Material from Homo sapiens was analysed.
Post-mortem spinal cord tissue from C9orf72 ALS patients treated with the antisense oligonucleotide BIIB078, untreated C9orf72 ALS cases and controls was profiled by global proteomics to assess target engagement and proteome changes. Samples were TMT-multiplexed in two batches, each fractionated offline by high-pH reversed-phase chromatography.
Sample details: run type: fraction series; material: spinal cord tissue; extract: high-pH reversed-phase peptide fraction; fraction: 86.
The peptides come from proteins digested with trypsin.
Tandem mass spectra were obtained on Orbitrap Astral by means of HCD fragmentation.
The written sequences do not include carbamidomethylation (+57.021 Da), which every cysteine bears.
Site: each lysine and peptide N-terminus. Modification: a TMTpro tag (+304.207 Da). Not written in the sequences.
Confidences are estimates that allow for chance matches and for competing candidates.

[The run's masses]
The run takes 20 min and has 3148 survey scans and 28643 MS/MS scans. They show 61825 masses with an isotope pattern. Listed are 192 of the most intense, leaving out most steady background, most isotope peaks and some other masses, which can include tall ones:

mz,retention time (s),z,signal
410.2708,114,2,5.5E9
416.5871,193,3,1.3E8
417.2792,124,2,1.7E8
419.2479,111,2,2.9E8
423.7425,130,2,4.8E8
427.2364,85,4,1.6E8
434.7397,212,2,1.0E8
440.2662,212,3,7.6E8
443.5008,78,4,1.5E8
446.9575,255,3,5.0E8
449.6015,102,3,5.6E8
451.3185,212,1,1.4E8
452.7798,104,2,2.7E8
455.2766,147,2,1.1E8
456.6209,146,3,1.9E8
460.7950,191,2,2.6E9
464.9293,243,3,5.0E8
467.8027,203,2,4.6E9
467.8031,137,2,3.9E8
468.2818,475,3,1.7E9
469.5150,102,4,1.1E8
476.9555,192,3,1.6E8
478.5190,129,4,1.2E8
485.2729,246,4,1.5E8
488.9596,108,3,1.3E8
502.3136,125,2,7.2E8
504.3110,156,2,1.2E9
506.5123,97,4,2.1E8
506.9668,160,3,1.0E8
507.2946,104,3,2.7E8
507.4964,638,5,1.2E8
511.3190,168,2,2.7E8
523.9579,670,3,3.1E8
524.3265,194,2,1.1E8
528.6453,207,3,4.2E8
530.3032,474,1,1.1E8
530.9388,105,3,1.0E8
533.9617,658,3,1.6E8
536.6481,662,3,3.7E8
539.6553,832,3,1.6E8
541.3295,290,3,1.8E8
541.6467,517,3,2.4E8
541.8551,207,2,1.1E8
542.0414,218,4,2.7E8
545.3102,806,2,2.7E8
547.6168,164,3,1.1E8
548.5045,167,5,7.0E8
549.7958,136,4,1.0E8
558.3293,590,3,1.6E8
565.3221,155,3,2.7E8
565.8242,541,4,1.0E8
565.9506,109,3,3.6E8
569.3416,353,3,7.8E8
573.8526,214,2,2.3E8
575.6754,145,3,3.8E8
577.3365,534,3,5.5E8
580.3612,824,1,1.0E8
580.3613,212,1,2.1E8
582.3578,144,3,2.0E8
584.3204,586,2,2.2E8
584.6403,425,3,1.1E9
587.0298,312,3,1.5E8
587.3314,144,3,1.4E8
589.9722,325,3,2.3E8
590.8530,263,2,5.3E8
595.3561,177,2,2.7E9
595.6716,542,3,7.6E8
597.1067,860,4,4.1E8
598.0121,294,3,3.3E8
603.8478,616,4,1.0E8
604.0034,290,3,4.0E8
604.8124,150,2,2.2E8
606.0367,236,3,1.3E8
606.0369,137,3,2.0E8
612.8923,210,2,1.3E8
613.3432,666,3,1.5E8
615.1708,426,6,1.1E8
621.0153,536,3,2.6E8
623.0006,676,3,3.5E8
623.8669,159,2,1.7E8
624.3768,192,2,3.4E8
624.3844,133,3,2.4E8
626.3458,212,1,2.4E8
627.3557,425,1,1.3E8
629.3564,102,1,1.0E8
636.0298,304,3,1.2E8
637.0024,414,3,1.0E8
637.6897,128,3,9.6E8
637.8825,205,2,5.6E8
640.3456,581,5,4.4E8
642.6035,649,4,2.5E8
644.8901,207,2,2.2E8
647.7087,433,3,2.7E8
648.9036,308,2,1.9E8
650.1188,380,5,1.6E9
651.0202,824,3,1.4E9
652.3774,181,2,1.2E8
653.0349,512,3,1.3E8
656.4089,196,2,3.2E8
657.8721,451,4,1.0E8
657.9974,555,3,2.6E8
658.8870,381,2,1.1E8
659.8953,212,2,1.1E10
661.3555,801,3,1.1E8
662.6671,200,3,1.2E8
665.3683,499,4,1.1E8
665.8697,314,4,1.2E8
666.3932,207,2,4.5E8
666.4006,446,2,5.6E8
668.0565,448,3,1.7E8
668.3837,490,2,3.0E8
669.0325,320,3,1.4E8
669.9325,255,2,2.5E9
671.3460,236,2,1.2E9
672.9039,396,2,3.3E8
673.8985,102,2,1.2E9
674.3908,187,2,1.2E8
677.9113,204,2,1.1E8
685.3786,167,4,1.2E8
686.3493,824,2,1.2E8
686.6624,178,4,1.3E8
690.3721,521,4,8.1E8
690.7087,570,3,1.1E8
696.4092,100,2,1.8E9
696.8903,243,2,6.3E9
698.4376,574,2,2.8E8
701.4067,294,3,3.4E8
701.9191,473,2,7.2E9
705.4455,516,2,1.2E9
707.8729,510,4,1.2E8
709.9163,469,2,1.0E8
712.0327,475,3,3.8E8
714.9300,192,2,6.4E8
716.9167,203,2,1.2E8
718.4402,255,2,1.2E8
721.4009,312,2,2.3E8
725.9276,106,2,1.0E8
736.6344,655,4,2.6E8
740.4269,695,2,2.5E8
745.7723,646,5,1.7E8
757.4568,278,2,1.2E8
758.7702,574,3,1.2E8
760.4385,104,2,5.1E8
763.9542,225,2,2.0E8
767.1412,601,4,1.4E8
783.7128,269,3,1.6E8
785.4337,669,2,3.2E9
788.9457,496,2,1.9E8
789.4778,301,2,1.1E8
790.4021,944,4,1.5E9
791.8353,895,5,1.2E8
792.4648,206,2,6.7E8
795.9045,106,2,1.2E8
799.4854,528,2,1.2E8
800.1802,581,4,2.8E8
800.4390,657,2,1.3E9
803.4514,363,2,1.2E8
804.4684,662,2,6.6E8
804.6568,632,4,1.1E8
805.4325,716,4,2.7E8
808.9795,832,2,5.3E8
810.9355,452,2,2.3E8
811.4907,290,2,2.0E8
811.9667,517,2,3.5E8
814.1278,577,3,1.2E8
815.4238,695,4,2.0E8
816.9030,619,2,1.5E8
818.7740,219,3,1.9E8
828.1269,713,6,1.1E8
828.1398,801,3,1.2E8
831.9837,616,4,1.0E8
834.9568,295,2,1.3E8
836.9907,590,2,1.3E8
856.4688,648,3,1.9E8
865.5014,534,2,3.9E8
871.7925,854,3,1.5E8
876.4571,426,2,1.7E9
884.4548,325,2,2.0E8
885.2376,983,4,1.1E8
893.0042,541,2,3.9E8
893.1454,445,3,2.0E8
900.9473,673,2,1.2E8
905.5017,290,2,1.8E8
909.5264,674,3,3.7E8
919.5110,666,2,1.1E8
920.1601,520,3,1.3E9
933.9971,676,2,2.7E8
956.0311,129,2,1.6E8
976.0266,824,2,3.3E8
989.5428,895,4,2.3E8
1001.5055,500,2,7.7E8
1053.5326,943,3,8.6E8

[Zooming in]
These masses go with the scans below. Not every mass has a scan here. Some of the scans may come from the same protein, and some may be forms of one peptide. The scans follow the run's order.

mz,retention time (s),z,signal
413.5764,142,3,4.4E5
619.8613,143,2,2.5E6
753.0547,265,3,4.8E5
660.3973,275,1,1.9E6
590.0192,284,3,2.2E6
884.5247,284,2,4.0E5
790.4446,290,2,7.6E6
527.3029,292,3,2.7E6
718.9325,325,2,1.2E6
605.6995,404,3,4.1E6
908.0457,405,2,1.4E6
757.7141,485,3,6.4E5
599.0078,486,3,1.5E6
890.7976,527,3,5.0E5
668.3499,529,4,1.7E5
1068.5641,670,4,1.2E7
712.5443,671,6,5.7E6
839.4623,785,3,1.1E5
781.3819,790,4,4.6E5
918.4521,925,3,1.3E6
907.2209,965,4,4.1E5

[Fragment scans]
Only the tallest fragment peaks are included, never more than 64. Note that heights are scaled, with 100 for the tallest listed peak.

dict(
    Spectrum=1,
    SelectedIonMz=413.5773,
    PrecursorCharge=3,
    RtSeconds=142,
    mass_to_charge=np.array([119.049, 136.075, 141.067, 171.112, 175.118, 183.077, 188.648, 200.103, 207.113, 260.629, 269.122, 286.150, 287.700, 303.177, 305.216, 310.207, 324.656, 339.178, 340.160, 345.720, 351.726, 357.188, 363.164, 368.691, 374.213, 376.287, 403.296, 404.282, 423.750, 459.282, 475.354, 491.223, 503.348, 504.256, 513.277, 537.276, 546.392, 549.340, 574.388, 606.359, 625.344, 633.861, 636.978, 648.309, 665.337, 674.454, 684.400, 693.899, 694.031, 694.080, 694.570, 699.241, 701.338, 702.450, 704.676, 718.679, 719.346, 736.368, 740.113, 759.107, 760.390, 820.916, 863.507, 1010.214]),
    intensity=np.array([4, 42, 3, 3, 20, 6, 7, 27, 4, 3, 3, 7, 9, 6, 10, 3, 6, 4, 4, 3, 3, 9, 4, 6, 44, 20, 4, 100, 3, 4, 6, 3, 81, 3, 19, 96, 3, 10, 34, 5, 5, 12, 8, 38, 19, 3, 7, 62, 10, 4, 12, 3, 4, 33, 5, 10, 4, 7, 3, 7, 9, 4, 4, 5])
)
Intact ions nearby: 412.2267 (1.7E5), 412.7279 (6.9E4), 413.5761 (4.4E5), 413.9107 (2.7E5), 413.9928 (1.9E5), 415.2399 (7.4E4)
Leading candidate: VVAQYAQR
Certainty: 99%
Lower-ranked matches: none
Source protein: Superkiller complex protein 3 (SKIC3, Q6PGP7)
Ions assigned: imm. Y = 136.075, internal-VA = 171.112, y(1) = 175.118, internal-AQ = 200.103, y(4)-NH3 2+ = 260.629, y(2)-NH3 = 286.150, y(2) = 303.177, y(5)-NH3 2+ = 324.656, y(3)-NH3 = 357.188, internal-AQY = 363.164, y(6) 2+ = 368.691, y(3) = 374.213, a(1) = 376.287, b(1) = 404.282, a(2) = 475.354, internal-QYAQ = 491.223, b(2) = 503.348, y(4) = 537.276, a(3) = 546.392, b(3) = 574.388, y(5)-NH3 = 648.309, y(5) = 665.337, a(4) = 674.454, b(4) = 702.450, y(6)-NH3 = 719.346, y(6) = 736.368

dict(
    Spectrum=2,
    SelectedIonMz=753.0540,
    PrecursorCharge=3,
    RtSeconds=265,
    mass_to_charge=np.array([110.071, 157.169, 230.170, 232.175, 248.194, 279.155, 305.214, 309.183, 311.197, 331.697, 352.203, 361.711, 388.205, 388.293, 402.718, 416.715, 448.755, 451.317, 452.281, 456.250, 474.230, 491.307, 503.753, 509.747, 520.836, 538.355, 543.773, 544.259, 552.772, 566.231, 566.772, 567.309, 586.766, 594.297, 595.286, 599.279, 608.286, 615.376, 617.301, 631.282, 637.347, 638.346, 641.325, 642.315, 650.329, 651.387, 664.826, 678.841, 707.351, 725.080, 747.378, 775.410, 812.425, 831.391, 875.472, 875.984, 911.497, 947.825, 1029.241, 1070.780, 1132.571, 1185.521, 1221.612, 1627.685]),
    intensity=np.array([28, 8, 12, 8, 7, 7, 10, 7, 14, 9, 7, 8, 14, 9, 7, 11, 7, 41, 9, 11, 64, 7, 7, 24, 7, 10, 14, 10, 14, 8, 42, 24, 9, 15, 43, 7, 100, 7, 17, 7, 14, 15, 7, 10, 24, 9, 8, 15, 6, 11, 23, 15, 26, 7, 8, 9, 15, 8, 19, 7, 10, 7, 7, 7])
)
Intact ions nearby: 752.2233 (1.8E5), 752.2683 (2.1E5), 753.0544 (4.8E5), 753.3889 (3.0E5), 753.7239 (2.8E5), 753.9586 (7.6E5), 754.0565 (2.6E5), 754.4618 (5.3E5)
Leading candidate: FN[Deamidated]AHGDANTIVCNSK
Certainty: 99%
Lower-ranked matches: none
Source protein: Galectin-1 (LGALS1, P09382)
Ions assigned: imm. H = 110.071, tag ion = 305.214, b(4) 2+ = 388.205, b(5) 2+ = 416.715, y(1) = 451.317, b(1) = 452.281, y(5) 2+ = 456.250, b(6) 2+ = 474.230, b(7) 2+ = 509.747, y(2) = 538.355, b(8) 2+ = 566.772, b(2) = 567.309, b(9)-H2O 2+ = 608.286, b(9) 2+ = 617.301, b(3) = 638.346, b(10)-H2O 2+ = 664.826, parent-NH3 3+ = 747.378, b(4) = 775.410, y(4) = 812.425, y(5) = 911.497

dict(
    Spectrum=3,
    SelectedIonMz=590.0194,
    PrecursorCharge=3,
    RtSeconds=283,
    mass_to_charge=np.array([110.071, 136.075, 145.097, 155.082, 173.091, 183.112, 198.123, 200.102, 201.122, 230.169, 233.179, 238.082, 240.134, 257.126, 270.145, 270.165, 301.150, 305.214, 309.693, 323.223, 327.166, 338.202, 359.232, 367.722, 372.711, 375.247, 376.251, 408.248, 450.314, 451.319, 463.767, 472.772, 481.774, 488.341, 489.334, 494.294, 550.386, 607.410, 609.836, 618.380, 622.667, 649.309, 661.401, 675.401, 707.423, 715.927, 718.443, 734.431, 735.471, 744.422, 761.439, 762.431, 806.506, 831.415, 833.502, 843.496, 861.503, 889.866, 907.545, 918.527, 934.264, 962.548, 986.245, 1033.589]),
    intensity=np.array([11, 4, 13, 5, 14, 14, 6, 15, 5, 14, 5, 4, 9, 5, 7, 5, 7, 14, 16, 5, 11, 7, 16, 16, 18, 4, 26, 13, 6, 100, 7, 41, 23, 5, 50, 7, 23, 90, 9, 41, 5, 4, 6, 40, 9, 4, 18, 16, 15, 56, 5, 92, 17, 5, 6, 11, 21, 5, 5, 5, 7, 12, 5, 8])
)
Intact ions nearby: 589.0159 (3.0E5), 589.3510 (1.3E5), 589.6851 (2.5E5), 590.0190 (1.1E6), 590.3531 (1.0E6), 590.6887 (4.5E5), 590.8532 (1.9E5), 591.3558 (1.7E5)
Leading candidate: AIEGSVTAQGVK
Certainty: 99%
Lower-ranked matches: none
Source protein: Chloride channel protein 2 (CLCN2, P51788)
Ions assigned: internal-TA-CO = 145.097, internal-TA-H2O = 155.082, internal-TA = 173.091, internal-VT-H2O = 183.112, internal-AQ = 200.102, internal-VT = 201.122, internal-AQG = 257.126, internal-TAQ = 301.150, tag ion = 305.214, b(1) = 376.251, y(1) = 451.319, b(2) = 489.334, y(2) = 550.386, y(3) = 607.410, b(3) = 618.380, b(4) = 675.401, y(4)-NH3 = 718.443, y(4) = 735.471, b(5)-H2O = 744.422, b(5) = 762.431, y(5) = 806.506, a(6) = 833.502, b(6)-H2O = 843.496, b(6) = 861.503, y(6) = 907.545, b(7) = 962.548, b(8) = 1033.589

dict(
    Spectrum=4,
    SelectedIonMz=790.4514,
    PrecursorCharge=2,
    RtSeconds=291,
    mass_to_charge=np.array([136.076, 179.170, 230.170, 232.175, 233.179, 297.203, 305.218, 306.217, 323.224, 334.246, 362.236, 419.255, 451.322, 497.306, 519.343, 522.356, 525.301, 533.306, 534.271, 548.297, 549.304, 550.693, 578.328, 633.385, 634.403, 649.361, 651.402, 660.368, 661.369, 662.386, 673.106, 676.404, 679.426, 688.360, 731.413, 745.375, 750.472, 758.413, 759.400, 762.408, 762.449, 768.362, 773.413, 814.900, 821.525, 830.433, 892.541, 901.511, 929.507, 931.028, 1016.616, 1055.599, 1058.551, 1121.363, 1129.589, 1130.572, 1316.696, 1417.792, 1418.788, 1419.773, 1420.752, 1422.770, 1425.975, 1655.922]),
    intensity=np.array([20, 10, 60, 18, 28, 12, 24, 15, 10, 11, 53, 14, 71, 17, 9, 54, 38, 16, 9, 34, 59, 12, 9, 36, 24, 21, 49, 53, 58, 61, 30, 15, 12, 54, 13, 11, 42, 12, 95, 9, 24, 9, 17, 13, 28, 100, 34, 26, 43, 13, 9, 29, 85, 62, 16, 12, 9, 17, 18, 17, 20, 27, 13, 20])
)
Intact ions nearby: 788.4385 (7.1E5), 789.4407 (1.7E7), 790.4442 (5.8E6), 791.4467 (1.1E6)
Leading candidate: GYYAAVEAK
Certainty: 99%
Lower-ranked matches: none
Source protein: Superkiller complex protein 2 (SKIC2, Q15477)
Ions assigned: imm. Y = 136.076, a(1) = 334.246, b(1) = 362.236, y(1) = 451.322, a(2) = 497.306, y(2) = 522.356, b(2) = 525.301, y(3)-H2O = 633.385, y(3) = 651.402, a(3) = 660.368, b(3) = 688.360, y(4) = 750.472, b(4) = 759.400, b(5) = 830.433, y(6) = 892.541, a(6) = 901.511, b(6) = 929.507, y(7) = 1055.599, b(7) = 1058.551, b(8) = 1129.589

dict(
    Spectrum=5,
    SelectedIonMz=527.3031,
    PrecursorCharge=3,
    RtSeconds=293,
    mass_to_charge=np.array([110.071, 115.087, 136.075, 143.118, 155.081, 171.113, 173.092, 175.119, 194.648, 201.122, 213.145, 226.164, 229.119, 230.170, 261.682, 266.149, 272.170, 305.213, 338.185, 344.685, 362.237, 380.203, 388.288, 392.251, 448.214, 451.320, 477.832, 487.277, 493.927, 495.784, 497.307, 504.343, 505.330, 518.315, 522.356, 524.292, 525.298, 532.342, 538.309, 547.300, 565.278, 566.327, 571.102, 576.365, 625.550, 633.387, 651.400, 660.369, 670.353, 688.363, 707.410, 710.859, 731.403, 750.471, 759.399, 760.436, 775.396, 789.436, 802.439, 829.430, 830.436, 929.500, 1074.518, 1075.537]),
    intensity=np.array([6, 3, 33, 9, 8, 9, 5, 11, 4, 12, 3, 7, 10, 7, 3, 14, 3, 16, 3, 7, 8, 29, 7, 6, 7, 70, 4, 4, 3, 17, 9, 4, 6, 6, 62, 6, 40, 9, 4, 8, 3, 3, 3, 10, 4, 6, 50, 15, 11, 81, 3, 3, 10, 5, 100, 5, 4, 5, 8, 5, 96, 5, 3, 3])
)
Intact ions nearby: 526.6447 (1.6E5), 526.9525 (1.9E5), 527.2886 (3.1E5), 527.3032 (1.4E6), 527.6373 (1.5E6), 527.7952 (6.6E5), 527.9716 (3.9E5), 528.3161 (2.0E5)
Same neutral mass as scan 4, in a different charge state and at about the same time. The peaks in common include that scan's b(3), b(4), b(5), b(6), y(1), y(2), y(3) and y(4).
Leading candidate: GYYAAVEAK
Certainty: 99%
Lower-ranked matches: none
Source protein: Superkiller complex protein 2 (SKIC2, Q15477)
Ions assigned: imm. Y = 136.075, internal-AV-CO = 143.118, internal-AV = 171.113, internal-VE-CO = 201.122, y(1) 2+ = 226.164, internal-VE = 229.119, y(2) 2+ = 261.682, tag ion = 305.213, b(1) = 362.237, y(1) = 451.320, a(2) = 497.307, y(2)-H2O = 504.343, y(2)-NH3 = 505.330, y(2) = 522.356, b(2) = 525.298, y(3)-H2O = 633.387, y(3) = 651.400, a(3) = 660.369, b(3)-H2O = 670.353, b(3) = 688.363, a(4) = 731.403, y(4) = 750.471, b(4) = 759.399, a(5) = 802.439, b(5) = 830.436, b(6) = 929.500

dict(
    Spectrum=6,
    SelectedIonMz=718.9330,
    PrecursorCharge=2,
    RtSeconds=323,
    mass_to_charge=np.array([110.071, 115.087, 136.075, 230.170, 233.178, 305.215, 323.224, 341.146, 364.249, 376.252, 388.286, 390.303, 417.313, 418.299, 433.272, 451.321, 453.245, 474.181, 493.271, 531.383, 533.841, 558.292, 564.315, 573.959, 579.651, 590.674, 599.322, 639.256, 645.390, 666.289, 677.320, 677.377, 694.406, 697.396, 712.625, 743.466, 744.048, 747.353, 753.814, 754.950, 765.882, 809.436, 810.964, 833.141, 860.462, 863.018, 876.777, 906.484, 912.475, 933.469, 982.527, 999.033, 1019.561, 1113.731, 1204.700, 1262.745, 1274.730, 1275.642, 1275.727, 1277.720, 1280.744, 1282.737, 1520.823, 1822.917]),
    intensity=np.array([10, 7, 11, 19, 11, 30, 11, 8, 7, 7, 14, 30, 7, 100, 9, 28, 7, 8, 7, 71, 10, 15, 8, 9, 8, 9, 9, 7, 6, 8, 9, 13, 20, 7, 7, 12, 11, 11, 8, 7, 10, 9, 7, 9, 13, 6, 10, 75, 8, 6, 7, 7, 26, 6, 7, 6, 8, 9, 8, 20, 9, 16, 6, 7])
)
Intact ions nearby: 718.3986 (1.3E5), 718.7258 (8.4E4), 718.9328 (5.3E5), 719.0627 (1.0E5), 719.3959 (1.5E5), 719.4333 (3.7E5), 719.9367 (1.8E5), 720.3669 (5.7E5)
Leading candidate: ILPDQDK
Certainty: 98%
Lower-ranked matches: none
Source protein: Alpha-1-antichymotrypsin (SERPINA3, P01011)
Ions assigned: tag ion = 305.215, internal-PDQ = 341.146, a(1) = 390.303, b(1) = 418.299, y(1) = 451.321, b(2) = 531.383, y(3)-NH3 = 677.377, y(3) = 694.406, b(4) = 743.466, y(4) = 809.436, y(5) = 906.484, y(6) = 1019.561

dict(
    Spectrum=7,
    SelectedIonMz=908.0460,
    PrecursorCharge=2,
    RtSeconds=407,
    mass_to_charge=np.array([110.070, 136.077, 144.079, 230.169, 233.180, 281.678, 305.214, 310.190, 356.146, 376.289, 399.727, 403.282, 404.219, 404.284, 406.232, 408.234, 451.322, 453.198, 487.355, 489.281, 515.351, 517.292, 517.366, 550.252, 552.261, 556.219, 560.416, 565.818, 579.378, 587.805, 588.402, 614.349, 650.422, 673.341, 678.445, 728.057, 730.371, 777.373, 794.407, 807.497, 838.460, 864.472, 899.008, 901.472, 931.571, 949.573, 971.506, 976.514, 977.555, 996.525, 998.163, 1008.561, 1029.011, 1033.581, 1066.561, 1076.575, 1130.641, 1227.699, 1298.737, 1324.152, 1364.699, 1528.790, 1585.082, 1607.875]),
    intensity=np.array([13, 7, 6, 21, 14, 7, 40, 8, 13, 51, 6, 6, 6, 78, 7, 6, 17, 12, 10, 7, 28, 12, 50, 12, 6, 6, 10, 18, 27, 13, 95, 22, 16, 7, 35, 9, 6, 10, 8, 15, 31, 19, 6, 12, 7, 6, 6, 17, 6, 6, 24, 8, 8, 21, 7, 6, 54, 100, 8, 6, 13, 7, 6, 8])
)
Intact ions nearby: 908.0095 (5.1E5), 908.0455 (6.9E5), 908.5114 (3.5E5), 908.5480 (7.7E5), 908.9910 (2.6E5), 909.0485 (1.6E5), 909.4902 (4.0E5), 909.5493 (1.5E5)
Leading candidate: VLAPPPEEVQK
Certainty: 99%
Lower-ranked matches: none
Source protein: Nuclear receptor-binding protein 2 (NRBP2, Q9NSY0)
Ions assigned: tag ion = 305.214, internal-PEE = 356.146, a(1) = 376.289, b(1) = 404.284, y(1) = 451.322, internal-PPEE = 453.198, y(6) 2+ = 517.292, b(2) = 517.366, internal-PPPEE = 550.252, a(3) = 560.416, y(7) 2+ = 565.818, y(2) = 579.378, b(3) = 588.402, y(8) 2+ = 614.349, y(3) = 678.445, y(4) = 807.497, y(6) = 1033.581, y(7) = 1130.641, y(8) = 1227.699, y(9) = 1298.737

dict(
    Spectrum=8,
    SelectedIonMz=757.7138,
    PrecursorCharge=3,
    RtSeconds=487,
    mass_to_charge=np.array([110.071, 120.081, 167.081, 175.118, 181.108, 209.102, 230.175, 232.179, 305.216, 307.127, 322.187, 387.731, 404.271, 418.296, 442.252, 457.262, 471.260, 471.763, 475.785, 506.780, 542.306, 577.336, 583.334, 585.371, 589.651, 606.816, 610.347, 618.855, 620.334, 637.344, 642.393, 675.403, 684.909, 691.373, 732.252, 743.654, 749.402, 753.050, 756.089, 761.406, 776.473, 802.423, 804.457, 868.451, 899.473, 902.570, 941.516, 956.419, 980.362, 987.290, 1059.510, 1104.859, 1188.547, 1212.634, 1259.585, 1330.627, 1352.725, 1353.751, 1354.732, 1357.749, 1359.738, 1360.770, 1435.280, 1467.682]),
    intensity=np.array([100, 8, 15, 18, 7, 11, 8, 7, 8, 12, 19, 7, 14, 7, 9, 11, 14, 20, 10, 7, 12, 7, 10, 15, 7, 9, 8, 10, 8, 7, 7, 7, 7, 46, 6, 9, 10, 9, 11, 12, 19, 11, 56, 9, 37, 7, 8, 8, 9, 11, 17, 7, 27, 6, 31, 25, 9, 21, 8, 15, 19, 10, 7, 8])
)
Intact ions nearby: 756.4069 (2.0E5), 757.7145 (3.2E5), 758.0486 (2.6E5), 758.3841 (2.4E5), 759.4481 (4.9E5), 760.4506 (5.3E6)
Leading candidate: WEALHAAECPCGPSLIR
Certainty: 99%
Lower-ranked matches: none
Source protein: Holocytochrome c-type synthase (HCCS, P53701)
Ions assigned: imm. H = 110.071, y(1) = 175.118, internal-HA-CO = 181.108, internal-HA = 209.102, tag ion = 305.216, internal-ALH = 322.187, b(5) 2+ = 471.260, b(6) 2+ = 506.780, y(5) = 585.371, b(8) 2+ = 606.816, b(2) = 620.334, y(6) = 642.393, b(3) = 691.373, y(7) = 802.423, b(4) = 804.457, y(8) = 899.473, b(5) = 941.516, y(9) = 1059.510, y(10) = 1188.547, b(8) = 1212.634, y(11) = 1259.585, y(12) = 1330.627, y(13) = 1467.682

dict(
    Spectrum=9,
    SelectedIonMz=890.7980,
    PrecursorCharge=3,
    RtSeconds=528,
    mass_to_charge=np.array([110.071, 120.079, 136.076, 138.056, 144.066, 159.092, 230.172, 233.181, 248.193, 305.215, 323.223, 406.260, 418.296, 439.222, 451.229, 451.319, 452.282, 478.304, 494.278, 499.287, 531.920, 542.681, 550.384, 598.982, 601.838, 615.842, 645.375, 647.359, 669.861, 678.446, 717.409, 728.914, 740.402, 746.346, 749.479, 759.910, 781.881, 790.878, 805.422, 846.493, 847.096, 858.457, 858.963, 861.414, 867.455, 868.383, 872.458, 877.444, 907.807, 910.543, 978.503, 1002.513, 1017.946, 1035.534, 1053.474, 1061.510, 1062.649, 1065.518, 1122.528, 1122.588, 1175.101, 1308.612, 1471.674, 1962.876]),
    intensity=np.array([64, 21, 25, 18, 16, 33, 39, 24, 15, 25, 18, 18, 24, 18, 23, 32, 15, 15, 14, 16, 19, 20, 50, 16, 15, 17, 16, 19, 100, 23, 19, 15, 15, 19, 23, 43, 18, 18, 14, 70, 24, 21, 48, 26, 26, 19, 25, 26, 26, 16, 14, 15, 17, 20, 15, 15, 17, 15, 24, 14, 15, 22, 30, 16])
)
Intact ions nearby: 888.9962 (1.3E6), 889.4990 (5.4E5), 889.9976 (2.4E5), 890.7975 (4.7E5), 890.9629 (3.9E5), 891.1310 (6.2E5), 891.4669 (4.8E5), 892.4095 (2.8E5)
Leading candidate: ESPVCTSGWYHLAEAQVK
Certainty: 99%
Lower-ranked matches: none
Source protein: Superkiller complex protein 3 (SKIC3, Q6PGP7)
Ions assigned: imm. H = 110.071, imm. Y = 136.076, imm. W = 159.092, tag ion = 305.215, a(1) = 406.260, internal-HLAE = 451.229, y(1) = 451.319, y(2) = 550.384, y(3) = 678.446, b(4) = 717.409, y(4) = 749.479, b(12) 2+ = 861.414, b(5) = 877.444, b(6) = 978.503, y(7) = 1062.649, b(7) = 1065.518, b(8) = 1122.528, b(9) = 1308.612, b(10) = 1471.674

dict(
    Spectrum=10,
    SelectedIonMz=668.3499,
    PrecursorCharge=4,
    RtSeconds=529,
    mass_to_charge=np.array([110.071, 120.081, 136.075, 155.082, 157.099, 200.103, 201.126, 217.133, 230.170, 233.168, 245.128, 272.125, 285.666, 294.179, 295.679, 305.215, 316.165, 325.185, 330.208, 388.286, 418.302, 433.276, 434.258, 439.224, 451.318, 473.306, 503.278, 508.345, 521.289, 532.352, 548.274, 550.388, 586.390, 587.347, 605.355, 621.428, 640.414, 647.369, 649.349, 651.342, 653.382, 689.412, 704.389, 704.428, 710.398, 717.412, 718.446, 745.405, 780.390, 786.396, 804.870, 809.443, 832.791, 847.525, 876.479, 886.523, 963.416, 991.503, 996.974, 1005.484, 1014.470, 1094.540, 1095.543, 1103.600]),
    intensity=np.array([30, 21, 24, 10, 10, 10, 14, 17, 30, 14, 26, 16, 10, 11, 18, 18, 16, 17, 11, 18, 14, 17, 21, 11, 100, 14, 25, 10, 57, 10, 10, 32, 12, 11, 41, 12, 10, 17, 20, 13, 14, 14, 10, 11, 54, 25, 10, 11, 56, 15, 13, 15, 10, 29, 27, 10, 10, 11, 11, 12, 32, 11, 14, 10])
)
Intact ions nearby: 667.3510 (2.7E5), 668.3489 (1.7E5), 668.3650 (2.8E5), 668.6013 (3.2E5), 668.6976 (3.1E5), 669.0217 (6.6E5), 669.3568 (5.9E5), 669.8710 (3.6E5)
The same neutral mass as scan 9, in a different charge state and at about the same time. Shared peaks include scan 9's b(4), y(1) and y(2).
Leading candidate: ESPVCTSGWYHLAEAQVK
Certainty: 90%
Lower-ranked matches: none
Source protein: Superkiller complex protein 3 (SKIC3, Q6PGP7)
Ions assigned: imm. H = 110.071, imm. Y = 136.075, internal-AEA = 272.125, tag ion = 305.215, b(1) = 434.258, y(1) = 451.318, b(2)-H2O = 503.278, b(2) = 521.289, y(2) = 550.388, a(4) = 689.412, b(4) = 717.412, b(11) 2+ = 804.870, b(15) 2+ = 996.974

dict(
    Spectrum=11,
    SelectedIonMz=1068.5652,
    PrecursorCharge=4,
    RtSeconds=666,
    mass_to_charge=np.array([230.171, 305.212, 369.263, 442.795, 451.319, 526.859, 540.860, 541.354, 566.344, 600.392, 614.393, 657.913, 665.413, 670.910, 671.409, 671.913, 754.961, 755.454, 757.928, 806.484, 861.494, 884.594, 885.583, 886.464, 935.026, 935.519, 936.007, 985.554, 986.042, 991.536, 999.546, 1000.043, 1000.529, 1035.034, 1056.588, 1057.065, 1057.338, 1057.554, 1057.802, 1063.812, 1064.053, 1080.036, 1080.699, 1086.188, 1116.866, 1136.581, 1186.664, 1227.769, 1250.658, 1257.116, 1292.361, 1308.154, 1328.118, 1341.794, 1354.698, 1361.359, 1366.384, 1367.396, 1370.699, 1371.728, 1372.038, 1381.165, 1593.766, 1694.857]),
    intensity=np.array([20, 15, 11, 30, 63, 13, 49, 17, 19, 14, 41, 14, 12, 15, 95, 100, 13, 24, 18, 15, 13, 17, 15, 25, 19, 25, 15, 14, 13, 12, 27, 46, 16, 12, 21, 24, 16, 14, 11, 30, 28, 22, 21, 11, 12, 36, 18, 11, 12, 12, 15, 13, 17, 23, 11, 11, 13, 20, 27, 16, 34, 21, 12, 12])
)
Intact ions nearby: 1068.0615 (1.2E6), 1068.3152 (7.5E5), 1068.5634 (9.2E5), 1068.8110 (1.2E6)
Leading candidate: KFPVFNPATEEELCQVEEGDKEDVDK via the M+2 peak
Certainty: 99%
Lower-ranked matches: none
Source protein: Aldehyde dehydrogenase 1A1 (ALDH1A1, P00352)
Ions assigned: tag ion = 305.212, b(1) 2+ = 369.263, b(2) 2+ = 442.795, y(1) = 451.319, b(4) 2+ = 540.860, y(2) = 566.344, b(5) 2+ = 614.393, y(3) = 665.413, b(6) 2+ = 671.409, b(6) 2+ isotope = 671.913, b(8) 2+ = 755.454, b(10)-H2O 2+ = 861.494, b(2) = 884.594, y(10) 2+ = 886.464, b(11) 2+ = 935.026, b(11) 2+ isotope = 935.519, y(11) 2+ = 936.007, b(12) 2+ = 999.546, y(12) 2+ = 1000.043, parent-NH3 4+ = 1063.812, parent-NH3 4+ isotope = 1064.053, y(13) 2+ = 1080.036, b(4) = 1080.699, y(14) 2+ = 1136.581, b(5) = 1227.769, y(16)-NH3 2+ = 1257.116, b(6) = 1341.794

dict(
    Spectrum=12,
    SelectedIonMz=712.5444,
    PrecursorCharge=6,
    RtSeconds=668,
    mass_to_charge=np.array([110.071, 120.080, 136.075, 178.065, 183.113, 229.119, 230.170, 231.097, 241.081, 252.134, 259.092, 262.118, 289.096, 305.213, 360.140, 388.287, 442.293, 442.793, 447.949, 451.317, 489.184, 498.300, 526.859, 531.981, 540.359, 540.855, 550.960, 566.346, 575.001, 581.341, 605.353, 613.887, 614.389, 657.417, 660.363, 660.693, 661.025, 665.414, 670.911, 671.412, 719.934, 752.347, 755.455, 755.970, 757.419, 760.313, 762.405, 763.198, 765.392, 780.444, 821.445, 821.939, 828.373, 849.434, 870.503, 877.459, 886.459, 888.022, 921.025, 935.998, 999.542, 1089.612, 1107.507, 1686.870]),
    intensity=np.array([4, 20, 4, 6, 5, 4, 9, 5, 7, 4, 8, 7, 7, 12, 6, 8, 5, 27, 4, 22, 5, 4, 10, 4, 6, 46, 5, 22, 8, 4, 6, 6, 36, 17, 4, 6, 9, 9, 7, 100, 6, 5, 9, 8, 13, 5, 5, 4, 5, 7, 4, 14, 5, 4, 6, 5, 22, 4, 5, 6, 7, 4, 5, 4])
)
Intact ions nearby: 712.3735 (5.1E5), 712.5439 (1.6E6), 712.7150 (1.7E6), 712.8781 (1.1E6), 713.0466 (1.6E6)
Leading candidate: KFPVFNPATEEELCQVEEGDKEDVDK via the M+1 peak
Certainty: 98%
Lower-ranked matches: none
Source protein: Aldehyde dehydrogenase 1A1 (ALDH1A1, P00352)
Ions assigned: imm. F = 120.080, internal-VE = 229.119, internal-TE = 231.097, internal-EE-H2O = 241.081, internal-EE = 259.092, internal-FN = 262.118, internal-CQ = 289.096, tag ion = 305.213, internal-TEE = 360.140, b(2) 2+ = 442.793, y(1) = 451.317, internal-TEEE = 489.184, b(4) 2+ = 540.855, y(2) = 566.346, internal-GDK = 605.353, b(5) 2+ = 614.389, y(3) = 665.414, b(6) 2+ = 671.412, b(7) 2+ = 719.934, b(8) 2+ = 755.455, y(8) 2+ = 757.419, y(4) = 780.444, y(9) 2+ = 821.939, b(10) 2+ = 870.503, y(10)-H2O 2+ = 877.459, y(10) 2+ = 886.459, y(11) 2+ = 935.998, b(12) 2+ = 999.542

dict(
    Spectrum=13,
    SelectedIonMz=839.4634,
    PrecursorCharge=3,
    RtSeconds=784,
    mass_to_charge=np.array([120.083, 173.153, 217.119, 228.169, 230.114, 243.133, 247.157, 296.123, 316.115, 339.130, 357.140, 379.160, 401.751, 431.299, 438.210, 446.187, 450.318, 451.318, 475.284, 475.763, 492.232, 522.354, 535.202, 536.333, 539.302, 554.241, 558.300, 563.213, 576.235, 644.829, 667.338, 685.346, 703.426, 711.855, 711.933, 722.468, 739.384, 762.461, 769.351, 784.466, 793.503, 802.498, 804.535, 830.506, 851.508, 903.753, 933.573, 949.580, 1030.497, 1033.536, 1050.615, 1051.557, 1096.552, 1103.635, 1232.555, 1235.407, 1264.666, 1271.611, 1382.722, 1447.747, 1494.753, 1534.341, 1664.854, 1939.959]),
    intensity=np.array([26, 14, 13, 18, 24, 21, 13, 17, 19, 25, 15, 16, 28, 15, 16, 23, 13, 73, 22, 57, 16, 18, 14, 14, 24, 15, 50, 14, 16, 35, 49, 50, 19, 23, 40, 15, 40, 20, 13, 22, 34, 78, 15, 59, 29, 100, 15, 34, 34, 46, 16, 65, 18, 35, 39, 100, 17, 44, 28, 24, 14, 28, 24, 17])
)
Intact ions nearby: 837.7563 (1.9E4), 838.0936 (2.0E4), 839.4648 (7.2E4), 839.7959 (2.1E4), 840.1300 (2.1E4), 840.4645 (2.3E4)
Leading candidate: AVLDVFEEGTEASAATAVK
Certainty: 90%
Lower-ranked matches: none
Source protein: Alpha-1-antichymotrypsin (SERPINA3, P01011)
Ions assigned: imm. F = 120.083, y(1) = 451.318, b(4) = 703.426, y(4) = 722.468, y(5) = 793.503, b(5) = 802.498, y(7)-H2O = 933.573, b(9) = 1264.666, b(11) = 1494.753

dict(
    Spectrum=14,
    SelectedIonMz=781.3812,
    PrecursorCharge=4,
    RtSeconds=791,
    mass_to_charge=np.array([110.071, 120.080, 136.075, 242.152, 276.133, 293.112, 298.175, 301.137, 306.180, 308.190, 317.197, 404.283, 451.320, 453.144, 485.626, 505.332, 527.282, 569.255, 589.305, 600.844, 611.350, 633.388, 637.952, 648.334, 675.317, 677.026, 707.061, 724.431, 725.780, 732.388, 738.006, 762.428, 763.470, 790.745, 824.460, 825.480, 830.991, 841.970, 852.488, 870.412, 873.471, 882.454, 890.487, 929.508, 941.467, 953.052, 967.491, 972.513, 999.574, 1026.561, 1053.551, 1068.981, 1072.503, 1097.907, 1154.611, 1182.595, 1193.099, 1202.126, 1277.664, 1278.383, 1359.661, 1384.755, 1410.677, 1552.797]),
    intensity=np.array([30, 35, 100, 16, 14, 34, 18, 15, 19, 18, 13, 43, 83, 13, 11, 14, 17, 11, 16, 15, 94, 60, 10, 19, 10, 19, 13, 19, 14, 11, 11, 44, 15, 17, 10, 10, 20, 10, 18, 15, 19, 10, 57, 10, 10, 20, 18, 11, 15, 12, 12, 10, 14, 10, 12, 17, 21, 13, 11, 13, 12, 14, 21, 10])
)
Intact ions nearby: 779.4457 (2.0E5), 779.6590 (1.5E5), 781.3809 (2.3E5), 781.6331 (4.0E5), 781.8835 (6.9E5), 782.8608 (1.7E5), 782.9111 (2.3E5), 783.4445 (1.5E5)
Leading candidate: VTQEQYELYCEMGSTFQLCK
Certainty: 99%
Lower-ranked matches: none
Source protein: E3 ubiquitin-protein ligase CBL (CBL, P22681) (or a close relative)
Ions assigned: imm. F = 120.080, imm. Y = 136.075, internal-QL = 242.152, internal-FQ = 276.133, internal-YE = 293.112, y(2) 2+ = 306.180, b(1) = 404.283, y(1) = 451.320, internal-YCE = 453.144, b(2) = 505.332, y(2) = 611.350, b(3) = 633.388, y(3) = 724.431, b(4) = 762.428, y(4) = 852.488, b(5)-NH3 = 873.471, b(5) = 890.487, y(5) = 999.574, b(6) = 1053.551, b(7) = 1182.595, b(8)-H2O = 1277.664

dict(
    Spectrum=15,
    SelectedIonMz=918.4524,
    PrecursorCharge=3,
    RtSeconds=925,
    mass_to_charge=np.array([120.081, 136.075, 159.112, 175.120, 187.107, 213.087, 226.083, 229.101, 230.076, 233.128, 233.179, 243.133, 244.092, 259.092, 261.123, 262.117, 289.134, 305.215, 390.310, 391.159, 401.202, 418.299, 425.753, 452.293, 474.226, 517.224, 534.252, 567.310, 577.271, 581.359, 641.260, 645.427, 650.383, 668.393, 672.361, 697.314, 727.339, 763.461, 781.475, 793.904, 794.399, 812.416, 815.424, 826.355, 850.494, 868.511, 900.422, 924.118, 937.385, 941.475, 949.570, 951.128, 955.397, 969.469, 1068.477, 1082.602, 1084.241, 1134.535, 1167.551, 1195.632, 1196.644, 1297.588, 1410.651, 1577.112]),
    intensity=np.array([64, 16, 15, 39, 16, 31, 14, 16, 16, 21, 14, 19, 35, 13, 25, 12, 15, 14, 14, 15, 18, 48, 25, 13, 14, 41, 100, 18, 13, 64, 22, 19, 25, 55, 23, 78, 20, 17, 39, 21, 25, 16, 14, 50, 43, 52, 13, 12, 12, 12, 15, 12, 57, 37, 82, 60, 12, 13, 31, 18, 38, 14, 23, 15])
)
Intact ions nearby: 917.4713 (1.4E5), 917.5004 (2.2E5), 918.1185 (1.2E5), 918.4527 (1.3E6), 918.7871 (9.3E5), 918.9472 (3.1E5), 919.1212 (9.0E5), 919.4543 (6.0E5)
Leading candidate: LYSLSVDNFNEVLEEYPMMR
Certainty: 99%
Lower-ranked matches: none
Source protein: Potassium/sodium hyperpolarization-activated cyclic nucleotide-gated channel 1 (HCN1, O60741) (or a close relative)
Ions assigned: imm. F = 120.081, imm. Y = 136.075, internal-SV-CO = 159.112, y(1) = 175.120, internal-SV = 187.107, internal-NE-H2O = 226.083, internal-PM = 229.101, internal-DN = 230.076, internal-YP-CO = 233.128, internal-LE = 243.133, internal-NE = 244.092, internal-EE = 259.092, internal-YP = 261.123, internal-NF = 262.117, y(2)-NH3 = 289.134, tag ion = 305.215, internal-FNE = 391.159, b(1) = 418.299, y(4)-NH3 = 517.224, y(4) = 534.252, b(2) = 581.359, b(3)-H2O = 650.383, b(3) = 668.393, y(5) = 697.314, b(4)-H2O = 763.461, b(4) = 781.475, y(6) = 826.355, b(5)-H2O = 850.494, b(5) = 868.511, y(7)-H2O = 937.385, b(6)-H2O = 949.570, y(7) = 955.397, y(8) = 1068.477, b(7) = 1082.602, y(9) = 1167.551, b(8) = 1196.644

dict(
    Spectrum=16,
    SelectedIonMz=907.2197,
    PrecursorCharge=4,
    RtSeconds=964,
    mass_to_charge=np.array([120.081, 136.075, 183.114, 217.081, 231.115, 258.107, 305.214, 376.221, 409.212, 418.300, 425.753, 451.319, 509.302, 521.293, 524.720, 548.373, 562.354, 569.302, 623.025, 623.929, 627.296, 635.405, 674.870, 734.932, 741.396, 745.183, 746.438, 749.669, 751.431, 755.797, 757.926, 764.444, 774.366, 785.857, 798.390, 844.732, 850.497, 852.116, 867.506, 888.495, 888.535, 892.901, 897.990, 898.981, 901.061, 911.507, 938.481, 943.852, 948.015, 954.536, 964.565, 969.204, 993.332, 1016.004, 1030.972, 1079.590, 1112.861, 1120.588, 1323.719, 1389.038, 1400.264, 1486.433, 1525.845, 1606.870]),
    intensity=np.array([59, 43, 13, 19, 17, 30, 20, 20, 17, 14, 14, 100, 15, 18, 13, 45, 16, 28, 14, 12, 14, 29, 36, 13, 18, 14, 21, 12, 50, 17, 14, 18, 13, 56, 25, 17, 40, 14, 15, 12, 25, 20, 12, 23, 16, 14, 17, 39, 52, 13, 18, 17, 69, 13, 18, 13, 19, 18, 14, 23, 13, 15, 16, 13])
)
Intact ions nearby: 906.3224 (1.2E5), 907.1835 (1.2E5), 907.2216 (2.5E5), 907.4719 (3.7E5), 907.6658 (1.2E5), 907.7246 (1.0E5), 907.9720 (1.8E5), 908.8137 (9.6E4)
Leading candidate: GFLEVSNSPLSEEAVLGFEYGMSIESPK via the M+1 peak
Certainty: 90%
Lower-ranked matches: none
Source protein: 2-oxoadipate dehydrogenase complex component E1 (DHTKD1, Q96HY7)
Ions assigned: imm. F = 120.081, imm. Y = 136.075, tag ion = 305.214, y(1) = 451.319, b(2) = 509.302, y(2) = 548.373, internal-PLSEEA = 627.296, y(3) = 635.405, y(4)-H2O = 746.438, b(4) = 751.431, y(4) = 764.444, b(5) = 850.497, y(6) = 964.565, b(8)-H2O = 1120.588

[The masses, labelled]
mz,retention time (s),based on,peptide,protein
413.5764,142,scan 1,VVAQYAQR,SKIC3
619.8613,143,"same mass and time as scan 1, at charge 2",VVAQYAQR,SKIC3
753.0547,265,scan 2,FN[Deamidated]AHGDANTIVCNSK,LGALS1
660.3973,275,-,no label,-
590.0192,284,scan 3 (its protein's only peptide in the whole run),AIEGSVTAQGVK,CLCN2 (rests on one peptide)
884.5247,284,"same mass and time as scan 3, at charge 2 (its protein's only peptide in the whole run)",AIEGSVTAQGVK,CLCN2 (rests on one peptide)
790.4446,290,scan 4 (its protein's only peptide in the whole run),GYYAAVEAK,SKIC2 (rests on one peptide)
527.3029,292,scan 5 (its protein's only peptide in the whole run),GYYAAVEAK,SKIC2 (rests on one peptide)
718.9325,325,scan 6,ILPDQDK,SERPINA3
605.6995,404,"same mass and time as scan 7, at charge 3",VLAPPPEEVQK,NRBP2
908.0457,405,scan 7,VLAPPPEEVQK,NRBP2
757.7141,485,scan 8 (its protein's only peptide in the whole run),WEALHAAECPCGPSLIR,HCCS (rests on one peptide)
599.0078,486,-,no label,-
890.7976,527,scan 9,ESPVCTSGWYHLAEAQVK,SKIC3
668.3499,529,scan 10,ESPVCTSGWYHLAEAQVK,SKIC3
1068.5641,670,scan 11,KFPVFNPATEEELCQVEEGDKEDVDK via the M+2 peak,ALDH1A1
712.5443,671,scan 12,KFPVFNPATEEELCQVEEGDKEDVDK via the M+1 peak,ALDH1A1
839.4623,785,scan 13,AVLDVFEEGTEASAATAVK,SERPINA3
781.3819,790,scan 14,VTQEQYELYCEMGSTFQLCK,CBL (or a close relative)
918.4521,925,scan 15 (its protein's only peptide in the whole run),LYSLSVDNFNEVLEEYPMMR,HCN1 (or a close relative) (rests on one peptide)
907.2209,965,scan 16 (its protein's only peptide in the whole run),GFLEVSNSPLSEEAVLGFEYGMSIESPK via the M+1 peak,DHTKD1 (rests on one peptide)

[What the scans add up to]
- Scans 1, 9 and 10: 2 peptides of Superkiller complex protein 3 (SKIC3, Q6PGP7). These scans cover residues 301-318 and 1202-1209 of its 1564 residues.
- Scans 6 and 13: 2 peptides of Alpha-1-antichymotrypsin (SERPINA3, P01011). These scans cover residues 277-283 and 361-379 of its 423 residues.